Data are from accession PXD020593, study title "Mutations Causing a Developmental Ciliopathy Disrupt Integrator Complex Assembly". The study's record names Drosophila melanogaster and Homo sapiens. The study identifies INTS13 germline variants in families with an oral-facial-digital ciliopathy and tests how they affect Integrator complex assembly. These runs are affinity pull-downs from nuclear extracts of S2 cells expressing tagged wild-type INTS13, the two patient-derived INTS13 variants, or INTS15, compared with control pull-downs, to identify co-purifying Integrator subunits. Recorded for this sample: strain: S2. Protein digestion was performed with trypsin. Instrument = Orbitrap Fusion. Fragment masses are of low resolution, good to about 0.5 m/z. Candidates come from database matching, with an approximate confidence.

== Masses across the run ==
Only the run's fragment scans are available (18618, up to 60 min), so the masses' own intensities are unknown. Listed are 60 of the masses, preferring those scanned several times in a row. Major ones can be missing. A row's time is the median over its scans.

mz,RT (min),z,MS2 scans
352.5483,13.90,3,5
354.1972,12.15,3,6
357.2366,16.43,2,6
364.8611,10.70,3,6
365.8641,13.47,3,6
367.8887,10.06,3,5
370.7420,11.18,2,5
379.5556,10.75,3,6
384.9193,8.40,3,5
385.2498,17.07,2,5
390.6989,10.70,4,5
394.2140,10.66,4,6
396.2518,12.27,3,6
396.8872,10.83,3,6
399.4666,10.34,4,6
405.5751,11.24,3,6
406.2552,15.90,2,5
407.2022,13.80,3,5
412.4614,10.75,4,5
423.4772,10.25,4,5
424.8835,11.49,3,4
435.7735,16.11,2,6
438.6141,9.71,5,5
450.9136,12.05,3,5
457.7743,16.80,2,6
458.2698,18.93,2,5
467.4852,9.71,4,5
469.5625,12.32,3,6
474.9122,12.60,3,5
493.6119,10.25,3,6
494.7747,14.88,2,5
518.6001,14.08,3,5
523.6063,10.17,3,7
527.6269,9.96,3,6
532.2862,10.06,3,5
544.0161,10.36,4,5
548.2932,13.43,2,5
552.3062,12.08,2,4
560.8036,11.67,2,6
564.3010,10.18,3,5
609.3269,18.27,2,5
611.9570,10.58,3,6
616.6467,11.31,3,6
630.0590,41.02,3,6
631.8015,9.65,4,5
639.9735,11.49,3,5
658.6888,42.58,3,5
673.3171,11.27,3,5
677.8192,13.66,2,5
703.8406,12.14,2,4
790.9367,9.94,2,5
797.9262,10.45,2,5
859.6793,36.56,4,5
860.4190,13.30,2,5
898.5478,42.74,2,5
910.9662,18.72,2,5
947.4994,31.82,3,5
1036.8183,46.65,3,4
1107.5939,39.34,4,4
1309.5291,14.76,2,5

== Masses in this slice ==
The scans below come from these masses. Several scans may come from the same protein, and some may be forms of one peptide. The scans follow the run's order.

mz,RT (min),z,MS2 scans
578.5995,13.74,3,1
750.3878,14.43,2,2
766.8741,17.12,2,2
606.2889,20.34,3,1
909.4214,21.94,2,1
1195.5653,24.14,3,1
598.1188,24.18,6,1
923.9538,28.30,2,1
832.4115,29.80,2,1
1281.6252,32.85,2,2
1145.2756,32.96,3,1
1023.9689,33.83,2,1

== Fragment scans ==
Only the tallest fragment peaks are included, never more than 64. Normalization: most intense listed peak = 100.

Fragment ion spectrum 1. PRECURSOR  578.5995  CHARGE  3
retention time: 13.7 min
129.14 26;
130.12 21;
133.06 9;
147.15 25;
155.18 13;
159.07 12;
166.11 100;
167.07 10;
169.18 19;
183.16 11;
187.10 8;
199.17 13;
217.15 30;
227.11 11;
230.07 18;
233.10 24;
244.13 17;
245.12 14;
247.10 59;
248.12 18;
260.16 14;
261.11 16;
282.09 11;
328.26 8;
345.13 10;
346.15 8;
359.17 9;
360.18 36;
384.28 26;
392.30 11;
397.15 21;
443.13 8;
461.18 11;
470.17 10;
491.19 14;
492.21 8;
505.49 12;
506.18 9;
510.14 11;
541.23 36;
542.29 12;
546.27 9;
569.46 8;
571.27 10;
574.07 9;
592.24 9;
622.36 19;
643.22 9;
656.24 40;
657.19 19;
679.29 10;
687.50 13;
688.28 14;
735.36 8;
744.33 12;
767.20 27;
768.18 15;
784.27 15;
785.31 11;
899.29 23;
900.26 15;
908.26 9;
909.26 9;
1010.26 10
Peptide matches: {"VM[+15.9949]IMTDQDQDGSHIK": "99%"}
What each peak is:
129.14 26 (unassigned);
130.12 21 (unassigned);
133.06 9 (unassigned);
147.15 25 (y1);
155.18 13 (unassigned);
159.07 12 (unassigned);
166.11 100 (unassigned);
167.07 10 (unassigned);
169.18 19 (unassigned);
183.16 11 (unassigned);
187.10 8 (unassigned);
199.17 13 (y3²⁺);
217.15 30 (unassigned);
227.11 11 (unassigned);
230.07 18 (unassigned);
233.10 24 (unassigned);
244.13 17 (unassigned);
245.12 14 (unassigned);
247.10 59 (b2);
248.12 18 (unassigned);
260.16 14 (y2);
261.11 16 (unassigned);
282.09 11 (unassigned);
328.26 8 (unassigned);
345.13 10 (unassigned);
346.15 8 (unassigned);
359.17 9 (unassigned);
360.18 36 (b3);
384.28 26 (unassigned);
392.30 11 (unassigned);
397.15 21 (y3);
443.13 8 (unassigned);
461.18 11 (unassigned);
470.17 10 (unassigned);
491.19 14 (b4);
492.21 8 (unassigned);
505.49 12 (unassigned);
506.18 9 (unassigned);
510.14 11 (unassigned);
541.23 36 (y5);
542.29 12 (y5 13C);
546.27 9 (unassigned);
569.46 8 (unassigned);
571.27 10 (unassigned);
574.07 9 (unassigned);
592.24 9 (b5);
622.36 19 (y11²⁺);
643.22 9 (unassigned);
656.24 40 (y6);
657.19 19 (y6 13C);
679.29 10 (unassigned);
687.50 13 (unassigned);
688.28 14 (unassigned);
735.36 8 (unassigned);
744.33 12 (y13²⁺);
767.20 27 (unassigned);
768.18 15 (unassigned);
784.27 15 (y7);
785.31 11 (unassigned);
899.29 23 (y8);
900.26 15 (y8 13C);
908.26 9 (unassigned);
909.26 9 (unassigned);
1010.26 10 (unassigned)

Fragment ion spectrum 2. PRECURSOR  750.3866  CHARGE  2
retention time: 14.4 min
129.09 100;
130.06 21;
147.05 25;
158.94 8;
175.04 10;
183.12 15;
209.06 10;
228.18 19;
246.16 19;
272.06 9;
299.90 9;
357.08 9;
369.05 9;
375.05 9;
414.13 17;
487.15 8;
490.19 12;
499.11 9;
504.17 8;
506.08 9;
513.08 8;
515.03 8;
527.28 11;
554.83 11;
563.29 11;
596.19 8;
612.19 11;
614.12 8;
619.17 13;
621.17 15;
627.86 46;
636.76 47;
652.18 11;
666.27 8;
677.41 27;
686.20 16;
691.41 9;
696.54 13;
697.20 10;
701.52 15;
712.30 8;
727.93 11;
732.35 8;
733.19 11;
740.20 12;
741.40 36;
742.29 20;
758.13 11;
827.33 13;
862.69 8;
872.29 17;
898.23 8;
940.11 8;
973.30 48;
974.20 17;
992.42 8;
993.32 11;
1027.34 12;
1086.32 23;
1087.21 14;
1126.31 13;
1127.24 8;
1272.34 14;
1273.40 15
Peptide matches: {"KVWLTNHMDEVK": "99%"}
What each peak is:
129.09 100 (y1-H2O);
130.06 21 (unassigned);
147.05 25 (y1);
158.94 8 (imm(W));
175.04 10 (unassigned);
183.12 15 (unassigned);
209.06 10 (unassigned);
228.18 19 (unassigned);
246.16 19 (y2);
272.06 9 (unassigned);
299.90 9 (unassigned);
357.08 9 (y3-H2O);
369.05 9 (unassigned);
375.05 9 (y3);
414.13 17 (b3);
487.15 8 (y8²⁺);
490.19 12 (y4);
499.11 9 (unassigned);
504.17 8 (unassigned);
506.08 9 (unassigned);
513.08 8 (unassigned);
515.03 8 (unassigned);
527.28 11 (b4);
554.83 11 (unassigned);
563.29 11 (b9²⁺);
596.19 8 (unassigned);
612.19 11 (unassigned);
614.12 8 (unassigned);
619.17 13 (unassigned);
621.17 15 (y5);
627.86 46 (b10²⁺ or y10-H2O²⁺);
636.76 47 (y10²⁺);
652.18 11 (unassigned);
666.27 8 (unassigned);
677.41 27 (b11²⁺ or y11-H2O²⁺);
686.20 16 (y11²⁺);
691.41 9 (unassigned);
696.54 13 (unassigned);
697.20 10 (unassigned);
701.52 15 (unassigned);
712.30 8 (unassigned);
727.93 11 (unassigned);
732.35 8 (unassigned);
733.19 11 (unassigned);
740.20 12 (y6-H2O);
741.40 36 (p-H2O²⁺);
742.29 20 (unassigned);
758.13 11 (y6);
827.33 13 (unassigned);
862.69 8 (unassigned);
872.29 17 (y7);
898.23 8 (unassigned);
940.11 8 (unassigned);
973.30 48 (y8);
974.20 17 (y8 13C);
992.42 8 (b8-H2O);
993.32 11 (b8-NH3);
1027.34 12 (unassigned);
1086.32 23 (y9);
1087.21 14 (y9 13C);
1126.31 13 (unassigned);
1127.24 8 (unassigned);
1272.34 14 (unassigned);
1273.40 15 (unassigned)

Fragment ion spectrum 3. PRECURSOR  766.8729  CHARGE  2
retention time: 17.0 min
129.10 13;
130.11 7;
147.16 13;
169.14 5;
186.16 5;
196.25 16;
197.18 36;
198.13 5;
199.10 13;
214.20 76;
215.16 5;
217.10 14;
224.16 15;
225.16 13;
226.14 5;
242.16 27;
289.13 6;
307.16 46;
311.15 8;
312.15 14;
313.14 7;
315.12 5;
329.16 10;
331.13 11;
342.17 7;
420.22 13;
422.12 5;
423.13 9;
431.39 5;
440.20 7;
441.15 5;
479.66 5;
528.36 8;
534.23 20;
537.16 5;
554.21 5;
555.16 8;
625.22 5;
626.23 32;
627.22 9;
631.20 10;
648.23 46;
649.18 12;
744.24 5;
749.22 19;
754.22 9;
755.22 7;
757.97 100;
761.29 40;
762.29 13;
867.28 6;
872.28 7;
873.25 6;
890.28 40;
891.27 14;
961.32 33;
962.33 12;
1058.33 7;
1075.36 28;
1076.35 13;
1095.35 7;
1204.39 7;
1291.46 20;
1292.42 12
Peptide matches: {"QLSENAEINNLC[+57.0215]K": "99%"}
What each peak is:
129.10 13 (y1-H2O);
130.11 7 (unassigned);
147.16 13 (y1);
169.14 5 (unassigned);
186.16 5 (unassigned);
196.25 16 (unassigned);
197.18 36 (unassigned);
198.13 5 (unassigned);
199.10 13 (unassigned);
214.20 76 (a2);
215.16 5 (unassigned);
217.10 14 (unassigned);
224.16 15 (b2-H2O);
225.16 13 (unassigned);
226.14 5 (unassigned);
242.16 27 (b2);
289.13 6 (y2-H2O);
307.16 46 (y2);
311.15 8 (b3-H2O);
312.15 14 (b3-NH3);
313.14 7 (unassigned);
315.12 5 (unassigned);
329.16 10 (b3);
331.13 11 (unassigned);
342.17 7 (unassigned);
420.22 13 (y3);
422.12 5 (unassigned);
423.13 9 (unassigned);
431.39 5 (unassigned);
440.20 7 (b4-H2O);
441.15 5 (unassigned);
479.66 5 (unassigned);
528.36 8 (unassigned);
534.23 20 (y4);
537.16 5 (unassigned);
554.21 5 (b5-H2O);
555.16 8 (b5-NH3);
625.22 5 (b6-H2O);
626.23 32 (b6-NH3);
627.22 9 (b6-NH3 13C);
631.20 10 (y5-NH3);
648.23 46 (y5);
649.18 12 (y5 13C);
744.24 5 (unassigned);
749.22 19 (unassigned);
754.22 9 (b7-H2O);
755.22 7 (unassigned);
757.97 100 (p-H2O²⁺);
761.29 40 (y6);
762.29 13 (y6 13C);
867.28 6 (b8-H2O);
872.28 7 (y7-H2O);
873.25 6 (unassigned);
890.28 40 (y7);
891.27 14 (y7 13C);
961.32 33 (y8);
962.33 12 (y8 13C);
1058.33 7 (y9-NH3);
1075.36 28 (y9);
1076.35 13 (y9 13C);
1095.35 7 (b10-H2O);
1204.39 7 (y10);
1291.46 20 (y11);
1292.42 12 (y11 13C)

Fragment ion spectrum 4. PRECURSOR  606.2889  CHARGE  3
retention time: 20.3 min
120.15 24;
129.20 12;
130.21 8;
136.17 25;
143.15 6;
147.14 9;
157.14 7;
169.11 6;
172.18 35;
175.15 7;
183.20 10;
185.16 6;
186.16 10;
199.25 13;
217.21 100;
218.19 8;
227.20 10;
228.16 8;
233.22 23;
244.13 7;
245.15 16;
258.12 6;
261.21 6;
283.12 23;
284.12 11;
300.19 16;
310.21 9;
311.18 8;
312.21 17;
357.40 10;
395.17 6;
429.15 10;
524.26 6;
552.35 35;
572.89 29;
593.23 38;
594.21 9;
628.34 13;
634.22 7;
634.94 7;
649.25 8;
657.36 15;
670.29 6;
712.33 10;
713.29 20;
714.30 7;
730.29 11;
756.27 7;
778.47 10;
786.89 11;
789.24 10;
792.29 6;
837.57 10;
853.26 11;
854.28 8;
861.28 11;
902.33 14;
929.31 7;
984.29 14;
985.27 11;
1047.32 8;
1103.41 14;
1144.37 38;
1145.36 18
Peptide matches: {"MINGQEPSVMHPWYK": "99%"}
What each peak is:
120.15 24 (unassigned);
129.20 12 (unassigned);
130.21 8 (unassigned);
136.17 25 (imm(Y));
143.15 6 (unassigned);
147.14 9 (y1);
157.14 7 (unassigned);
169.11 6 (unassigned);
172.18 35 (unassigned);
175.15 7 (unassigned);
183.20 10 (unassigned);
185.16 6 (unassigned);
186.16 10 (unassigned);
199.25 13 (unassigned);
217.21 100 (a2);
218.19 8 (unassigned);
227.20 10 (b2-H2O);
228.16 8 (unassigned);
233.22 23 (unassigned);
244.13 7 (unassigned);
245.15 16 (b2);
258.12 6 (unassigned);
261.21 6 (unassigned);
283.12 23 (unassigned);
284.12 11 (unassigned);
300.19 16 (unassigned);
310.21 9 (y2);
311.18 8 (unassigned);
312.21 17 (unassigned);
357.40 10 (unassigned);
395.17 6 (unassigned);
429.15 10 (b8²⁺);
524.26 6 (y8²⁺);
552.35 35 (unassigned);
572.89 29 (y9²⁺);
593.23 38 (y4);
594.21 9 (y4 13C);
628.34 13 (y10-H2O²⁺);
634.22 7 (unassigned);
634.94 7 (unassigned);
649.25 8 (unassigned);
657.36 15 (unassigned);
670.29 6 (unassigned);
712.33 10 (y5-H2O);
713.29 20 (y5-NH3);
714.30 7 (y5-NH3 13C);
730.29 11 (y5);
756.27 7 (unassigned);
778.47 10 (unassigned);
786.89 11 (y13²⁺);
789.24 10 (unassigned);
792.29 6 (unassigned);
837.57 10 (unassigned);
853.26 11 (unassigned);
854.28 8 (unassigned);
861.28 11 (y6);
902.33 14 (unassigned);
929.31 7 (unassigned);
984.29 14 (unassigned);
985.27 11 (unassigned);
1047.32 8 (y8);
1103.41 14 (unassigned);
1144.37 38 (y9);
1145.36 18 (y9 13C)

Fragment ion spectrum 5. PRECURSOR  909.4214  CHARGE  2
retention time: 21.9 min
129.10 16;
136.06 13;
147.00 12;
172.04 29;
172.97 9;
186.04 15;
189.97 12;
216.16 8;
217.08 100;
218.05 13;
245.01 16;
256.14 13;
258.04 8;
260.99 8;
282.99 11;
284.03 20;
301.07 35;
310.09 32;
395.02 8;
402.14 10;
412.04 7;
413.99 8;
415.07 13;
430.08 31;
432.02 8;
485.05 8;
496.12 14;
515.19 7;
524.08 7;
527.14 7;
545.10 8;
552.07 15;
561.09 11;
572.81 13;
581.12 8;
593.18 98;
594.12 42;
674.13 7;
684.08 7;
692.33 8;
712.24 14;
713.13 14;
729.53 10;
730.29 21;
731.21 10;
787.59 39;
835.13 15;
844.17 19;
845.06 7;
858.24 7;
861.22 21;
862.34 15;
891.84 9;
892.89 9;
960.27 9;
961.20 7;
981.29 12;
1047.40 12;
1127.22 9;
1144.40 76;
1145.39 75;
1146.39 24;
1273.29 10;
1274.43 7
Relative to scan 4, this peptide measures about 0.98 Da heavier. Recurring here: scan 4's y2, y4, y5, y6, y8, y8²⁺, y9 and y9²⁺.
Peptide matches: {"MIN[+0.9840]GQEPSVMHPWYK": "95%"}
What each peak is:
129.10 16 (unassigned);
136.06 13 (imm(Y));
147.00 12 (y1);
172.04 29 (unassigned);
172.97 9 (unassigned);
186.04 15 (unassigned);
189.97 12 (unassigned);
216.16 8 (unassigned);
217.08 100 (a2);
218.05 13 (unassigned);
245.01 16 (b2);
256.14 13 (unassigned);
258.04 8 (unassigned);
260.99 8 (unassigned);
282.99 11 (unassigned);
284.03 20 (unassigned);
301.07 35 (unassigned);
310.09 32 (y2);
395.02 8 (unassigned);
402.14 10 (unassigned);
412.04 7 (unassigned);
413.99 8 (unassigned);
415.07 13 (unassigned);
430.08 31 (unassigned);
432.02 8 (unassigned);
485.05 8 (unassigned);
496.12 14 (y3);
515.19 7 (y8-H2O²⁺);
524.08 7 (y8²⁺);
527.14 7 (b5-H2O);
545.10 8 (b5);
552.07 15 (unassigned);
561.09 11 (unassigned);
572.81 13 (y9²⁺);
581.12 8 (unassigned);
593.18 98 (y4);
594.12 42 (y4 13C);
674.13 7 (b6);
684.08 7 (unassigned);
692.33 8 (y11-H2O²⁺);
712.24 14 (y5-H2O);
713.13 14 (unassigned);
729.53 10 (unassigned);
730.29 21 (y5);
731.21 10 (y5 13C);
787.59 39 (y13²⁺);
835.13 15 (unassigned);
844.17 19 (y6-NH3 or y14²⁺);
845.06 7 (unassigned);
858.24 7 (b8);
861.22 21 (y6);
862.34 15 (y6 13C);
891.84 9 (unassigned);
892.89 9 (unassigned);
960.27 9 (y7);
961.20 7 (y7 13C);
981.29 12 (unassigned);
1047.40 12 (y8);
1127.22 9 (unassigned);
1144.40 76 (y9);
1145.39 75 (unassigned);
1146.39 24 (unassigned);
1273.29 10 (unassigned);
1274.43 7 (unassigned)

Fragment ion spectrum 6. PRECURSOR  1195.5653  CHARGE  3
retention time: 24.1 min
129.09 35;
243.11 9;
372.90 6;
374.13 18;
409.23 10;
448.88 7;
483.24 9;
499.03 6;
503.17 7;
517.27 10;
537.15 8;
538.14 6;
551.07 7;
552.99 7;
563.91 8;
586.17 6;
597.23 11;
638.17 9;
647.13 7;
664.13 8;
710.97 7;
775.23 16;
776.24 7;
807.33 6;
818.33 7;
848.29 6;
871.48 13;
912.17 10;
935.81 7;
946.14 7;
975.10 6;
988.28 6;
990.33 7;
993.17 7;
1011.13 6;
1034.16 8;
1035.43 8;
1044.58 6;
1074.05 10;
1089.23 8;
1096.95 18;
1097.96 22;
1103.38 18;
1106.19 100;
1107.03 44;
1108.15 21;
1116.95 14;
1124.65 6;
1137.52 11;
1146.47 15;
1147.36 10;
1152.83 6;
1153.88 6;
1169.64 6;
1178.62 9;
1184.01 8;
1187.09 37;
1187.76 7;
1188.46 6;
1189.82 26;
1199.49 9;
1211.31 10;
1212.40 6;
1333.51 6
Peptide matches: {"KNEELSFYSLPEFEEWKNDTANHHTYNIK picked at isotope +1": "90%"}
What each peak is:
129.09 35 (y1-H2O);
243.11 9 (b2);
372.90 6 (unassigned);
374.13 18 (y3);
409.23 10 (unassigned);
448.88 7 (unassigned);
483.24 9 (b4-H2O);
499.03 6 (unassigned);
503.17 7 (unassigned);
517.27 10 (unassigned);
537.15 8 (y4);
538.14 6 (unassigned);
551.07 7 (unassigned);
552.99 7 (unassigned);
563.91 8 (unassigned);
586.17 6 (a5);
597.23 11 (b5-NH3 or b10-H2O²⁺);
638.17 9 (y5);
647.13 7 (unassigned);
664.13 8 (unassigned);
710.97 7 (unassigned);
775.23 16 (y6);
776.24 7 (y6 13C);
807.33 6 (unassigned);
818.33 7 (unassigned);
848.29 6 (b7);
871.48 13 (y14²⁺);
912.17 10 (y7);
935.81 7 (y15²⁺);
946.14 7 (unassigned);
975.10 6 (unassigned);
988.28 6 (unassigned);
990.33 7 (unassigned);
993.17 7 (unassigned);
1011.13 6 (unassigned);
1034.16 8 (unassigned);
1035.43 8 (unassigned);
1044.58 6 (unassigned);
1074.05 10 (y17²⁺);
1089.23 8 (unassigned);
1096.95 18 (unassigned);
1097.96 22 (unassigned);
1103.38 18 (unassigned);
1106.19 100 (unassigned);
1107.03 44 (unassigned);
1108.15 21 (unassigned);
1116.95 14 (unassigned);
1124.65 6 (unassigned);
1137.52 11 (unassigned);
1146.47 15 (b28³⁺ or y28-H2O³⁺);
1147.36 10 (unassigned);
1152.83 6 (unassigned);
1153.88 6 (unassigned);
1169.64 6 (unassigned);
1178.62 9 (unassigned);
1184.01 8 (unassigned);
1187.09 37 (y19²⁺);
1187.76 7 (unassigned);
1188.46 6 (unassigned);
1189.82 26 (unassigned);
1199.49 9 (unassigned);
1211.31 10 (b10);
1212.40 6 (b10 13C);
1333.51 6 (unassigned)

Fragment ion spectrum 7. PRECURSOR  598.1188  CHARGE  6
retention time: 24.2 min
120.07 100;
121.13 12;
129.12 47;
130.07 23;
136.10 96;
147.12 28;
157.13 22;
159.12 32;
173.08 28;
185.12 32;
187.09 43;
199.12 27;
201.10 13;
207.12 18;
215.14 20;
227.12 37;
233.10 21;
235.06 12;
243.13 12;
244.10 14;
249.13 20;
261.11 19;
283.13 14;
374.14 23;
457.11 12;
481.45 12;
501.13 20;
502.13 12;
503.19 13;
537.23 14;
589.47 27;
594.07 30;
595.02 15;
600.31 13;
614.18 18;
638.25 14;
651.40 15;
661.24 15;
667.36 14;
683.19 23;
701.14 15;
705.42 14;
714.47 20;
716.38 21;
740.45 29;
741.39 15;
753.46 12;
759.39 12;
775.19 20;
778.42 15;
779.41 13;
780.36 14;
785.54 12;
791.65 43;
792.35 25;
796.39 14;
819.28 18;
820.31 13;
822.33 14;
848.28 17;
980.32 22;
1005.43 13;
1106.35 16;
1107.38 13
Peptide matches: {"KNEELSFYSLPEFEEWKNDTANHHTYNIK": "98%"}
What each peak is:
120.07 100 (imm(F));
121.13 12 (unassigned);
129.12 47 (y1-H2O);
130.07 23 (unassigned);
136.10 96 (imm(Y));
147.12 28 (y1);
157.13 22 (unassigned);
159.12 32 (imm(W));
173.08 28 (unassigned);
185.12 32 (unassigned);
187.09 43 (b3²⁺);
199.12 27 (unassigned);
201.10 13 (unassigned);
207.12 18 (unassigned);
215.14 20 (a2);
227.12 37 (unassigned);
233.10 21 (unassigned);
235.06 12 (unassigned);
243.13 12 (b2 or y2-NH3);
244.10 14 (unassigned);
249.13 20 (unassigned);
261.11 19 (unassigned);
283.13 14 (unassigned);
374.14 23 (y3);
457.11 12 (unassigned);
481.45 12 (unassigned);
501.13 20 (b4);
502.13 12 (unassigned);
503.19 13 (unassigned);
537.23 14 (y4);
589.47 27 (unassigned);
594.07 30 (unassigned);
595.02 15 (unassigned);
600.31 13 (unassigned);
614.18 18 (b5);
638.25 14 (y5);
651.40 15 (unassigned);
661.24 15 (unassigned);
667.36 14 (unassigned);
683.19 23 (b6-H2O);
701.14 15 (b6);
705.42 14 (unassigned);
714.47 20 (y12²⁺);
716.38 21 (unassigned);
740.45 29 (unassigned);
741.39 15 (unassigned);
753.46 12 (unassigned);
759.39 12 (unassigned);
775.19 20 (y6);
778.42 15 (y13²⁺);
779.41 13 (unassigned);
780.36 14 (unassigned);
785.54 12 (unassigned);
791.65 43 (y19³⁺);
792.35 25 (unassigned);
796.39 14 (unassigned);
819.28 18 (unassigned);
820.31 13 (unassigned);
822.33 14 (unassigned);
848.28 17 (b7);
980.32 22 (unassigned);
1005.43 13 (unassigned);
1106.35 16 (unassigned);
1107.38 13 (unassigned)

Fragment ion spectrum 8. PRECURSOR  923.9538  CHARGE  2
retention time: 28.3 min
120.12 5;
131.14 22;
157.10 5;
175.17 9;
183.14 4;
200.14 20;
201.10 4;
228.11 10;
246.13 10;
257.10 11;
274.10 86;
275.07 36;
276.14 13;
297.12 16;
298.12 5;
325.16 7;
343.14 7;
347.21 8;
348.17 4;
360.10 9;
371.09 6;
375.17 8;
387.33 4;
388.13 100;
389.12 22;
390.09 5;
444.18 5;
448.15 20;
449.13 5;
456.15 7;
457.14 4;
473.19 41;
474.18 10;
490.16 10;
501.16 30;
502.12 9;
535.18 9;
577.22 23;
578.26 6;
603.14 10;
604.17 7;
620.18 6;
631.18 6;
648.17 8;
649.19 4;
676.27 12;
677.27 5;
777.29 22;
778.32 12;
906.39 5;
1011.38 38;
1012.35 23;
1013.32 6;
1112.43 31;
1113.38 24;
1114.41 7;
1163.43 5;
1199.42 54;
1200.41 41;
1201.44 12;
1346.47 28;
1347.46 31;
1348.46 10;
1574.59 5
Peptide matches: {"LC[+57.0215]NIFSTSFTVETATR": "99%"}
What each peak is:
120.12 5 (imm(F));
131.14 22 (unassigned);
157.10 5 (y1-H2O);
175.17 9 (y1);
183.14 4 (unassigned);
200.14 20 (unassigned);
201.10 4 (unassigned);
228.11 10 (unassigned);
246.13 10 (a2);
257.10 11 (unassigned);
274.10 86 (b2);
275.07 36 (unassigned);
276.14 13 (unassigned);
297.12 16 (unassigned);
298.12 5 (unassigned);
325.16 7 (unassigned);
343.14 7 (unassigned);
347.21 8 (y3);
348.17 4 (unassigned);
360.10 9 (a3);
371.09 6 (b3-NH3);
375.17 8 (unassigned);
387.33 4 (unassigned);
388.13 100 (b3);
389.12 22 (b3 13C);
390.09 5 (unassigned);
444.18 5 (unassigned);
448.15 20 (y4);
449.13 5 (y4 13C);
456.15 7 (unassigned);
457.14 4 (unassigned);
473.19 41 (a4);
474.18 10 (unassigned);
490.16 10 (unassigned);
501.16 30 (b4);
502.12 9 (b4 13C);
535.18 9 (unassigned);
577.22 23 (y5);
578.26 6 (y5 13C);
603.14 10 (unassigned);
604.17 7 (unassigned);
620.18 6 (a5);
631.18 6 (b5-NH3);
648.17 8 (b5);
649.19 4 (b5 13C);
676.27 12 (y6);
677.27 5 (y6 13C);
777.29 22 (y7);
778.32 12 (y7 13C);
906.39 5 (unassigned);
1011.38 38 (y9);
1012.35 23 (y9 13C);
1013.32 6 (unassigned);
1112.43 31 (y10);
1113.38 24 (y10 13C);
1114.41 7 (unassigned);
1163.43 5 (unassigned);
1199.42 54 (y11);
1200.41 41 (y11 13C);
1201.44 12 (unassigned);
1346.47 28 (y12);
1347.46 31 (unassigned);
1348.46 10 (unassigned);
1574.59 5 (unassigned)

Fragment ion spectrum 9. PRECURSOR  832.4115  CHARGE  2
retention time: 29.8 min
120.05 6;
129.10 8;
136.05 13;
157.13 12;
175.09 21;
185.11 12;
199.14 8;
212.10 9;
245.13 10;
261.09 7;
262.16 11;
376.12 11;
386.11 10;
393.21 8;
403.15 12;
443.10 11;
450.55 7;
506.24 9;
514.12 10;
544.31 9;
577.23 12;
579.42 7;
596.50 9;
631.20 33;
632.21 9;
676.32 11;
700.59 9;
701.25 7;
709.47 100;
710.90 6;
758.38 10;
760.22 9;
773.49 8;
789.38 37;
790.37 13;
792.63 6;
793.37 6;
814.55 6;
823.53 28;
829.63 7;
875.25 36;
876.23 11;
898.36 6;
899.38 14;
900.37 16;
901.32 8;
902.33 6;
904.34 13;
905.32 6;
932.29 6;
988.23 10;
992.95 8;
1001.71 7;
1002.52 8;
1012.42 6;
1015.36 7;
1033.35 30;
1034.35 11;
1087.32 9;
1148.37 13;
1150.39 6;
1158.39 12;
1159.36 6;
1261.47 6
Peptide matches: {"MDRLDEDIVALMSR": "99%"}
What each peak is:
120.05 6 (unassigned);
129.10 8 (unassigned);
136.05 13 (unassigned);
157.13 12 (y1-H2O);
175.09 21 (y1);
185.11 12 (unassigned);
199.14 8 (unassigned);
212.10 9 (unassigned);
245.13 10 (y2-NH3);
261.09 7 (unassigned);
262.16 11 (y2);
376.12 11 (y3-NH3);
386.11 10 (b3-NH3);
393.21 8 (y3);
403.15 12 (b3);
443.10 11 (unassigned);
450.55 7 (unassigned);
506.24 9 (y4);
514.12 10 (unassigned);
544.31 9 (b9²⁺);
577.23 12 (y5);
579.42 7 (unassigned);
596.50 9 (unassigned);
631.20 33 (b5);
632.21 9 (b5 13C);
676.32 11 (y6);
700.59 9 (unassigned);
701.25 7 (unassigned);
709.47 100 (y12²⁺);
710.90 6 (unassigned);
758.38 10 (unassigned);
760.22 9 (b6);
773.49 8 (unassigned);
789.38 37 (y7);
790.37 13 (y7 13C);
792.63 6 (unassigned);
793.37 6 (unassigned);
814.55 6 (unassigned);
823.53 28 (p-H2O²⁺);
829.63 7 (unassigned);
875.25 36 (b7);
876.23 11 (b7 13C);
898.36 6 (unassigned);
899.38 14 (unassigned);
900.37 16 (unassigned);
901.32 8 (unassigned);
902.33 6 (unassigned);
904.34 13 (y8);
905.32 6 (y8 13C);
932.29 6 (unassigned);
988.23 10 (b8);
992.95 8 (unassigned);
1001.71 7 (unassigned);
1002.52 8 (unassigned);
1012.42 6 (unassigned);
1015.36 7 (y9-H2O);
1033.35 30 (y9);
1034.35 11 (y9 13C);
1087.32 9 (b9);
1148.37 13 (y10);
1150.39 6 (unassigned);
1158.39 12 (b10);
1159.36 6 (b10 13C);
1261.47 6 (y11)

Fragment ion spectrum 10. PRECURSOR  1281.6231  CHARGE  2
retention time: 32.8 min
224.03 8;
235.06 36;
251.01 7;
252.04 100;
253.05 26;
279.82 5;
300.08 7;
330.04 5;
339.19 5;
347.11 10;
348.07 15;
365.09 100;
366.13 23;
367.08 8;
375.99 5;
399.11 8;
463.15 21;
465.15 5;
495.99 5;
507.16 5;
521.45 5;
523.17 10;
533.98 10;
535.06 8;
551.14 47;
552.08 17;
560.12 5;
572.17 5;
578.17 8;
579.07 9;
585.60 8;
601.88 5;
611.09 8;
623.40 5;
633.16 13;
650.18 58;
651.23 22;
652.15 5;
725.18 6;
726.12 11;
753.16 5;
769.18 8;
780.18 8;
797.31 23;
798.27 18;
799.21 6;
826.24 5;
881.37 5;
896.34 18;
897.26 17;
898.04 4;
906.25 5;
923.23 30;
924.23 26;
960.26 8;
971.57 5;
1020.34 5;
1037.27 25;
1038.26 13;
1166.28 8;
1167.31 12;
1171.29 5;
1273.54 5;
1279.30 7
Peptide matches: {"NHLWVFVNC[+57.0215]LIENPTFDSQTK": "99%"}
What each peak is:
224.03 8 (a2);
235.06 36 (b2-NH3);
251.01 7 (unassigned);
252.04 100 (b2);
253.05 26 (unassigned);
279.82 5 (unassigned);
300.08 7 (unassigned);
330.04 5 (unassigned);
339.19 5 (unassigned);
347.11 10 (b3-H2O);
348.07 15 (b3-NH3);
365.09 100 (b3);
366.13 23 (b3 13C);
367.08 8 (unassigned);
375.99 5 (y3);
399.11 8 (unassigned);
463.15 21 (y4);
465.15 5 (unassigned);
495.99 5 (unassigned);
507.16 5 (unassigned);
521.45 5 (unassigned);
523.17 10 (a4);
533.98 10 (b4-NH3);
535.06 8 (unassigned);
551.14 47 (b4);
552.08 17 (b4 13C);
560.12 5 (y5-H2O);
572.17 5 (unassigned);
578.17 8 (y5);
579.07 9 (unassigned);
585.60 8 (unassigned);
601.88 5 (unassigned);
611.09 8 (unassigned);
623.40 5 (unassigned);
633.16 13 (b5-NH3);
650.18 58 (b5);
651.23 22 (b5 13C);
652.15 5 (unassigned);
725.18 6 (y6);
726.12 11 (unassigned);
753.16 5 (unassigned);
769.18 8 (unassigned);
780.18 8 (b6-NH3);
797.31 23 (b6);
798.27 18 (unassigned);
799.21 6 (unassigned);
826.24 5 (y7);
881.37 5 (unassigned);
896.34 18 (b7);
897.26 17 (unassigned);
898.04 4 (unassigned);
906.25 5 (y8-NH3);
923.23 30 (y8);
924.23 26 (unassigned);
960.26 8 (unassigned);
971.57 5 (unassigned);
1020.34 5 (y9-NH3);
1037.27 25 (y9);
1038.26 13 (y9 13C);
1166.28 8 (y10);
1167.31 12 (unassigned);
1171.29 5 (unassigned);
1273.54 5 (unassigned);
1279.30 7 (unassigned)

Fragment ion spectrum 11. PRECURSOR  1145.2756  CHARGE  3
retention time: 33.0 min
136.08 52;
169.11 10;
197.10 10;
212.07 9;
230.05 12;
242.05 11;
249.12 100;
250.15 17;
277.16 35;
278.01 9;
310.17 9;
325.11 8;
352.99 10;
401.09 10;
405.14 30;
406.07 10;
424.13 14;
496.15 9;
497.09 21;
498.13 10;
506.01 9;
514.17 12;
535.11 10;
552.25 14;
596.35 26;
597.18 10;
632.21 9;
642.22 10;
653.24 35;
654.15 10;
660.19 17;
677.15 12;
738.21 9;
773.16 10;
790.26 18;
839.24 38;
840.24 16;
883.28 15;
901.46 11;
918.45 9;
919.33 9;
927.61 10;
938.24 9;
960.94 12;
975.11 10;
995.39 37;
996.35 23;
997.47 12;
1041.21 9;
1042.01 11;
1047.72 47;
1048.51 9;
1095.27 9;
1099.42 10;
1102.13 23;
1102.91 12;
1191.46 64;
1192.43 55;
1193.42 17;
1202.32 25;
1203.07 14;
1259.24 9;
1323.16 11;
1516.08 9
Peptide matches: {"YIQTGNIQILSGNRLEISELPVGVWTQNYK": "99%"}
What each peak is:
136.08 52 (imm(Y));
169.11 10 (unassigned);
197.10 10 (unassigned);
212.07 9 (unassigned);
230.05 12 (unassigned);
242.05 11 (unassigned);
249.12 100 (a2);
250.15 17 (unassigned);
277.16 35 (b2);
278.01 9 (unassigned);
310.17 9 (y2);
325.11 8 (unassigned);
352.99 10 (unassigned);
401.09 10 (unassigned);
405.14 30 (b3);
406.07 10 (b3 13C);
424.13 14 (y3);
496.15 9 (unassigned);
497.09 21 (unassigned);
498.13 10 (unassigned);
506.01 9 (b4);
514.17 12 (unassigned);
535.11 10 (y4-NH3 or a5);
552.25 14 (y4);
596.35 26 (y10²⁺);
597.18 10 (unassigned);
632.21 9 (unassigned);
642.22 10 (unassigned);
653.24 35 (y5);
654.15 10 (y5 13C);
660.19 17 (b6-NH3);
677.15 12 (b6);
738.21 9 (unassigned);
773.16 10 (unassigned);
790.26 18 (b7);
839.24 38 (y6);
840.24 16 (y6 13C);
883.28 15 (unassigned);
901.46 11 (b16²⁺ or b8-NH3);
918.45 9 (b8);
919.33 9 (unassigned);
927.61 10 (unassigned);
938.24 9 (y7);
960.94 12 (unassigned);
975.11 10 (unassigned);
995.39 37 (y8);
996.35 23 (y8 13C);
997.47 12 (unassigned);
1041.21 9 (unassigned);
1042.01 11 (unassigned);
1047.72 47 (unassigned);
1048.51 9 (unassigned);
1095.27 9 (unassigned);
1099.42 10 (unassigned);
1102.13 23 (y19²⁺);
1102.91 12 (unassigned);
1191.46 64 (y10);
1192.43 55 (y10 13C);
1193.42 17 (unassigned);
1202.32 25 (y21²⁺);
1203.07 14 (unassigned);
1259.24 9 (unassigned);
1323.16 11 (y23²⁺);
1516.08 9 (unassigned)

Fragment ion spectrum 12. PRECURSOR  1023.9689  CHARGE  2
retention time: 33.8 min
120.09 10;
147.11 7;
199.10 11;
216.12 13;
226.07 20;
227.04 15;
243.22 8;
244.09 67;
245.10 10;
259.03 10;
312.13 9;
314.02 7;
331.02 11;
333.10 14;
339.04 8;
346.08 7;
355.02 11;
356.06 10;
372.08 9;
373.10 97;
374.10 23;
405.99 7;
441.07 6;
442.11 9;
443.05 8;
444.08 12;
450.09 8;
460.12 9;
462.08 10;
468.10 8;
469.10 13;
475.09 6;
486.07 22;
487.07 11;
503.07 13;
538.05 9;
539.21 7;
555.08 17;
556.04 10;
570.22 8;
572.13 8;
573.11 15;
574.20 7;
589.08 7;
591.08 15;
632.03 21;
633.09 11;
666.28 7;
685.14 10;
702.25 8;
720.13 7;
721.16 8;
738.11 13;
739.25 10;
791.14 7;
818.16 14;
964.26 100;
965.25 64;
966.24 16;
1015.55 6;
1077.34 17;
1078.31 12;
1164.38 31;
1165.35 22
Peptide matches: {"NEELSFYSLPEFEEWK": "99%"}
What each peak is:
120.09 10 (unassigned);
147.11 7 (y1);
199.10 11 (unassigned);
216.12 13 (unassigned);
226.07 20 (b2-H2O);
227.04 15 (unassigned);
243.22 8 (unassigned);
244.09 67 (b2);
245.10 10 (unassigned);
259.03 10 (unassigned);
312.13 9 (unassigned);
314.02 7 (unassigned);
331.02 11 (unassigned);
333.10 14 (y2);
339.04 8 (unassigned);
346.08 7 (unassigned);
355.02 11 (b3-H2O);
356.06 10 (unassigned);
372.08 9 (unassigned);
373.10 97 (b3);
374.10 23 (b3 13C);
405.99 7 (unassigned);
441.07 6 (unassigned);
442.11 9 (unassigned);
443.05 8 (unassigned);
444.08 12 (y3-H2O);
450.09 8 (unassigned);
460.12 9 (unassigned);
462.08 10 (y3);
468.10 8 (b4-H2O);
469.10 13 (b4-NH3);
475.09 6 (unassigned);
486.07 22 (b4);
487.07 11 (unassigned);
503.07 13 (unassigned);
538.05 9 (unassigned);
539.21 7 (unassigned);
555.08 17 (b5-H2O);
556.04 10 (unassigned);
570.22 8 (unassigned);
572.13 8 (unassigned);
573.11 15 (b5);
574.20 7 (unassigned);
589.08 7 (unassigned);
591.08 15 (y4);
632.03 21 (unassigned);
633.09 11 (unassigned);
666.28 7 (unassigned);
685.14 10 (unassigned);
702.25 8 (b6-H2O);
720.13 7 (b6);
721.16 8 (y5-NH3);
738.11 13 (y5);
739.25 10 (unassigned);
791.14 7 (unassigned);
818.16 14 (unassigned);
964.26 100 (y7);
965.25 64 (y7 13C);
966.24 16 (unassigned);
1015.55 6 (unassigned);
1077.34 17 (y8);
1078.31 12 (y8 13C);
1164.38 31 (y9);
1165.35 22 (y9 13C)

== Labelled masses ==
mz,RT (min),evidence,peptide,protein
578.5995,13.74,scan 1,VM[+15.9949]IMTDQDQDGSHIK,Top2
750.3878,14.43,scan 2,KVWLTNHMDEVK,Top2
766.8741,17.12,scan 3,QLSENAEINNLC[+57.0215]K,Top2
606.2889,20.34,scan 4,MINGQEPSVMHPWYK,Top2
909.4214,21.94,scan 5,MIN[+0.9840]GQEPSVMHPWYK,Top2
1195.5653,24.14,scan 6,KNEELSFYSLPEFEEWKNDTANHHTYNIK picked at isotope +1,Top2
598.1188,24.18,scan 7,KNEELSFYSLPEFEEWKNDTANHHTYNIK,Top2
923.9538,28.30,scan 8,LC[+57.0215]NIFSTSFTVETATR,Top2
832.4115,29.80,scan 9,MDRLDEDIVALMSR,Top2
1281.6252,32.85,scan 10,NHLWVFVNC[+57.0215]LIENPTFDSQTK,Top2
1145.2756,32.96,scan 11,YIQTGNIQILSGNRLEISELPVGVWTQNYK,Top2
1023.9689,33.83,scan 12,NEELSFYSLPEFEEWK,Top2

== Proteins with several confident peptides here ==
- Scans 1, 2, 3, 4, 5, 6, 7, 8, 9, 10, 11 and 12: 10 peptides of DNA topoisomerase 2 (Top2, P15348). These scans cover residues 150-165, 209-222, 339-359, 480-492, 516-530, 563-591, 642-653, 859-873 and 887-916 of its 1447 residues.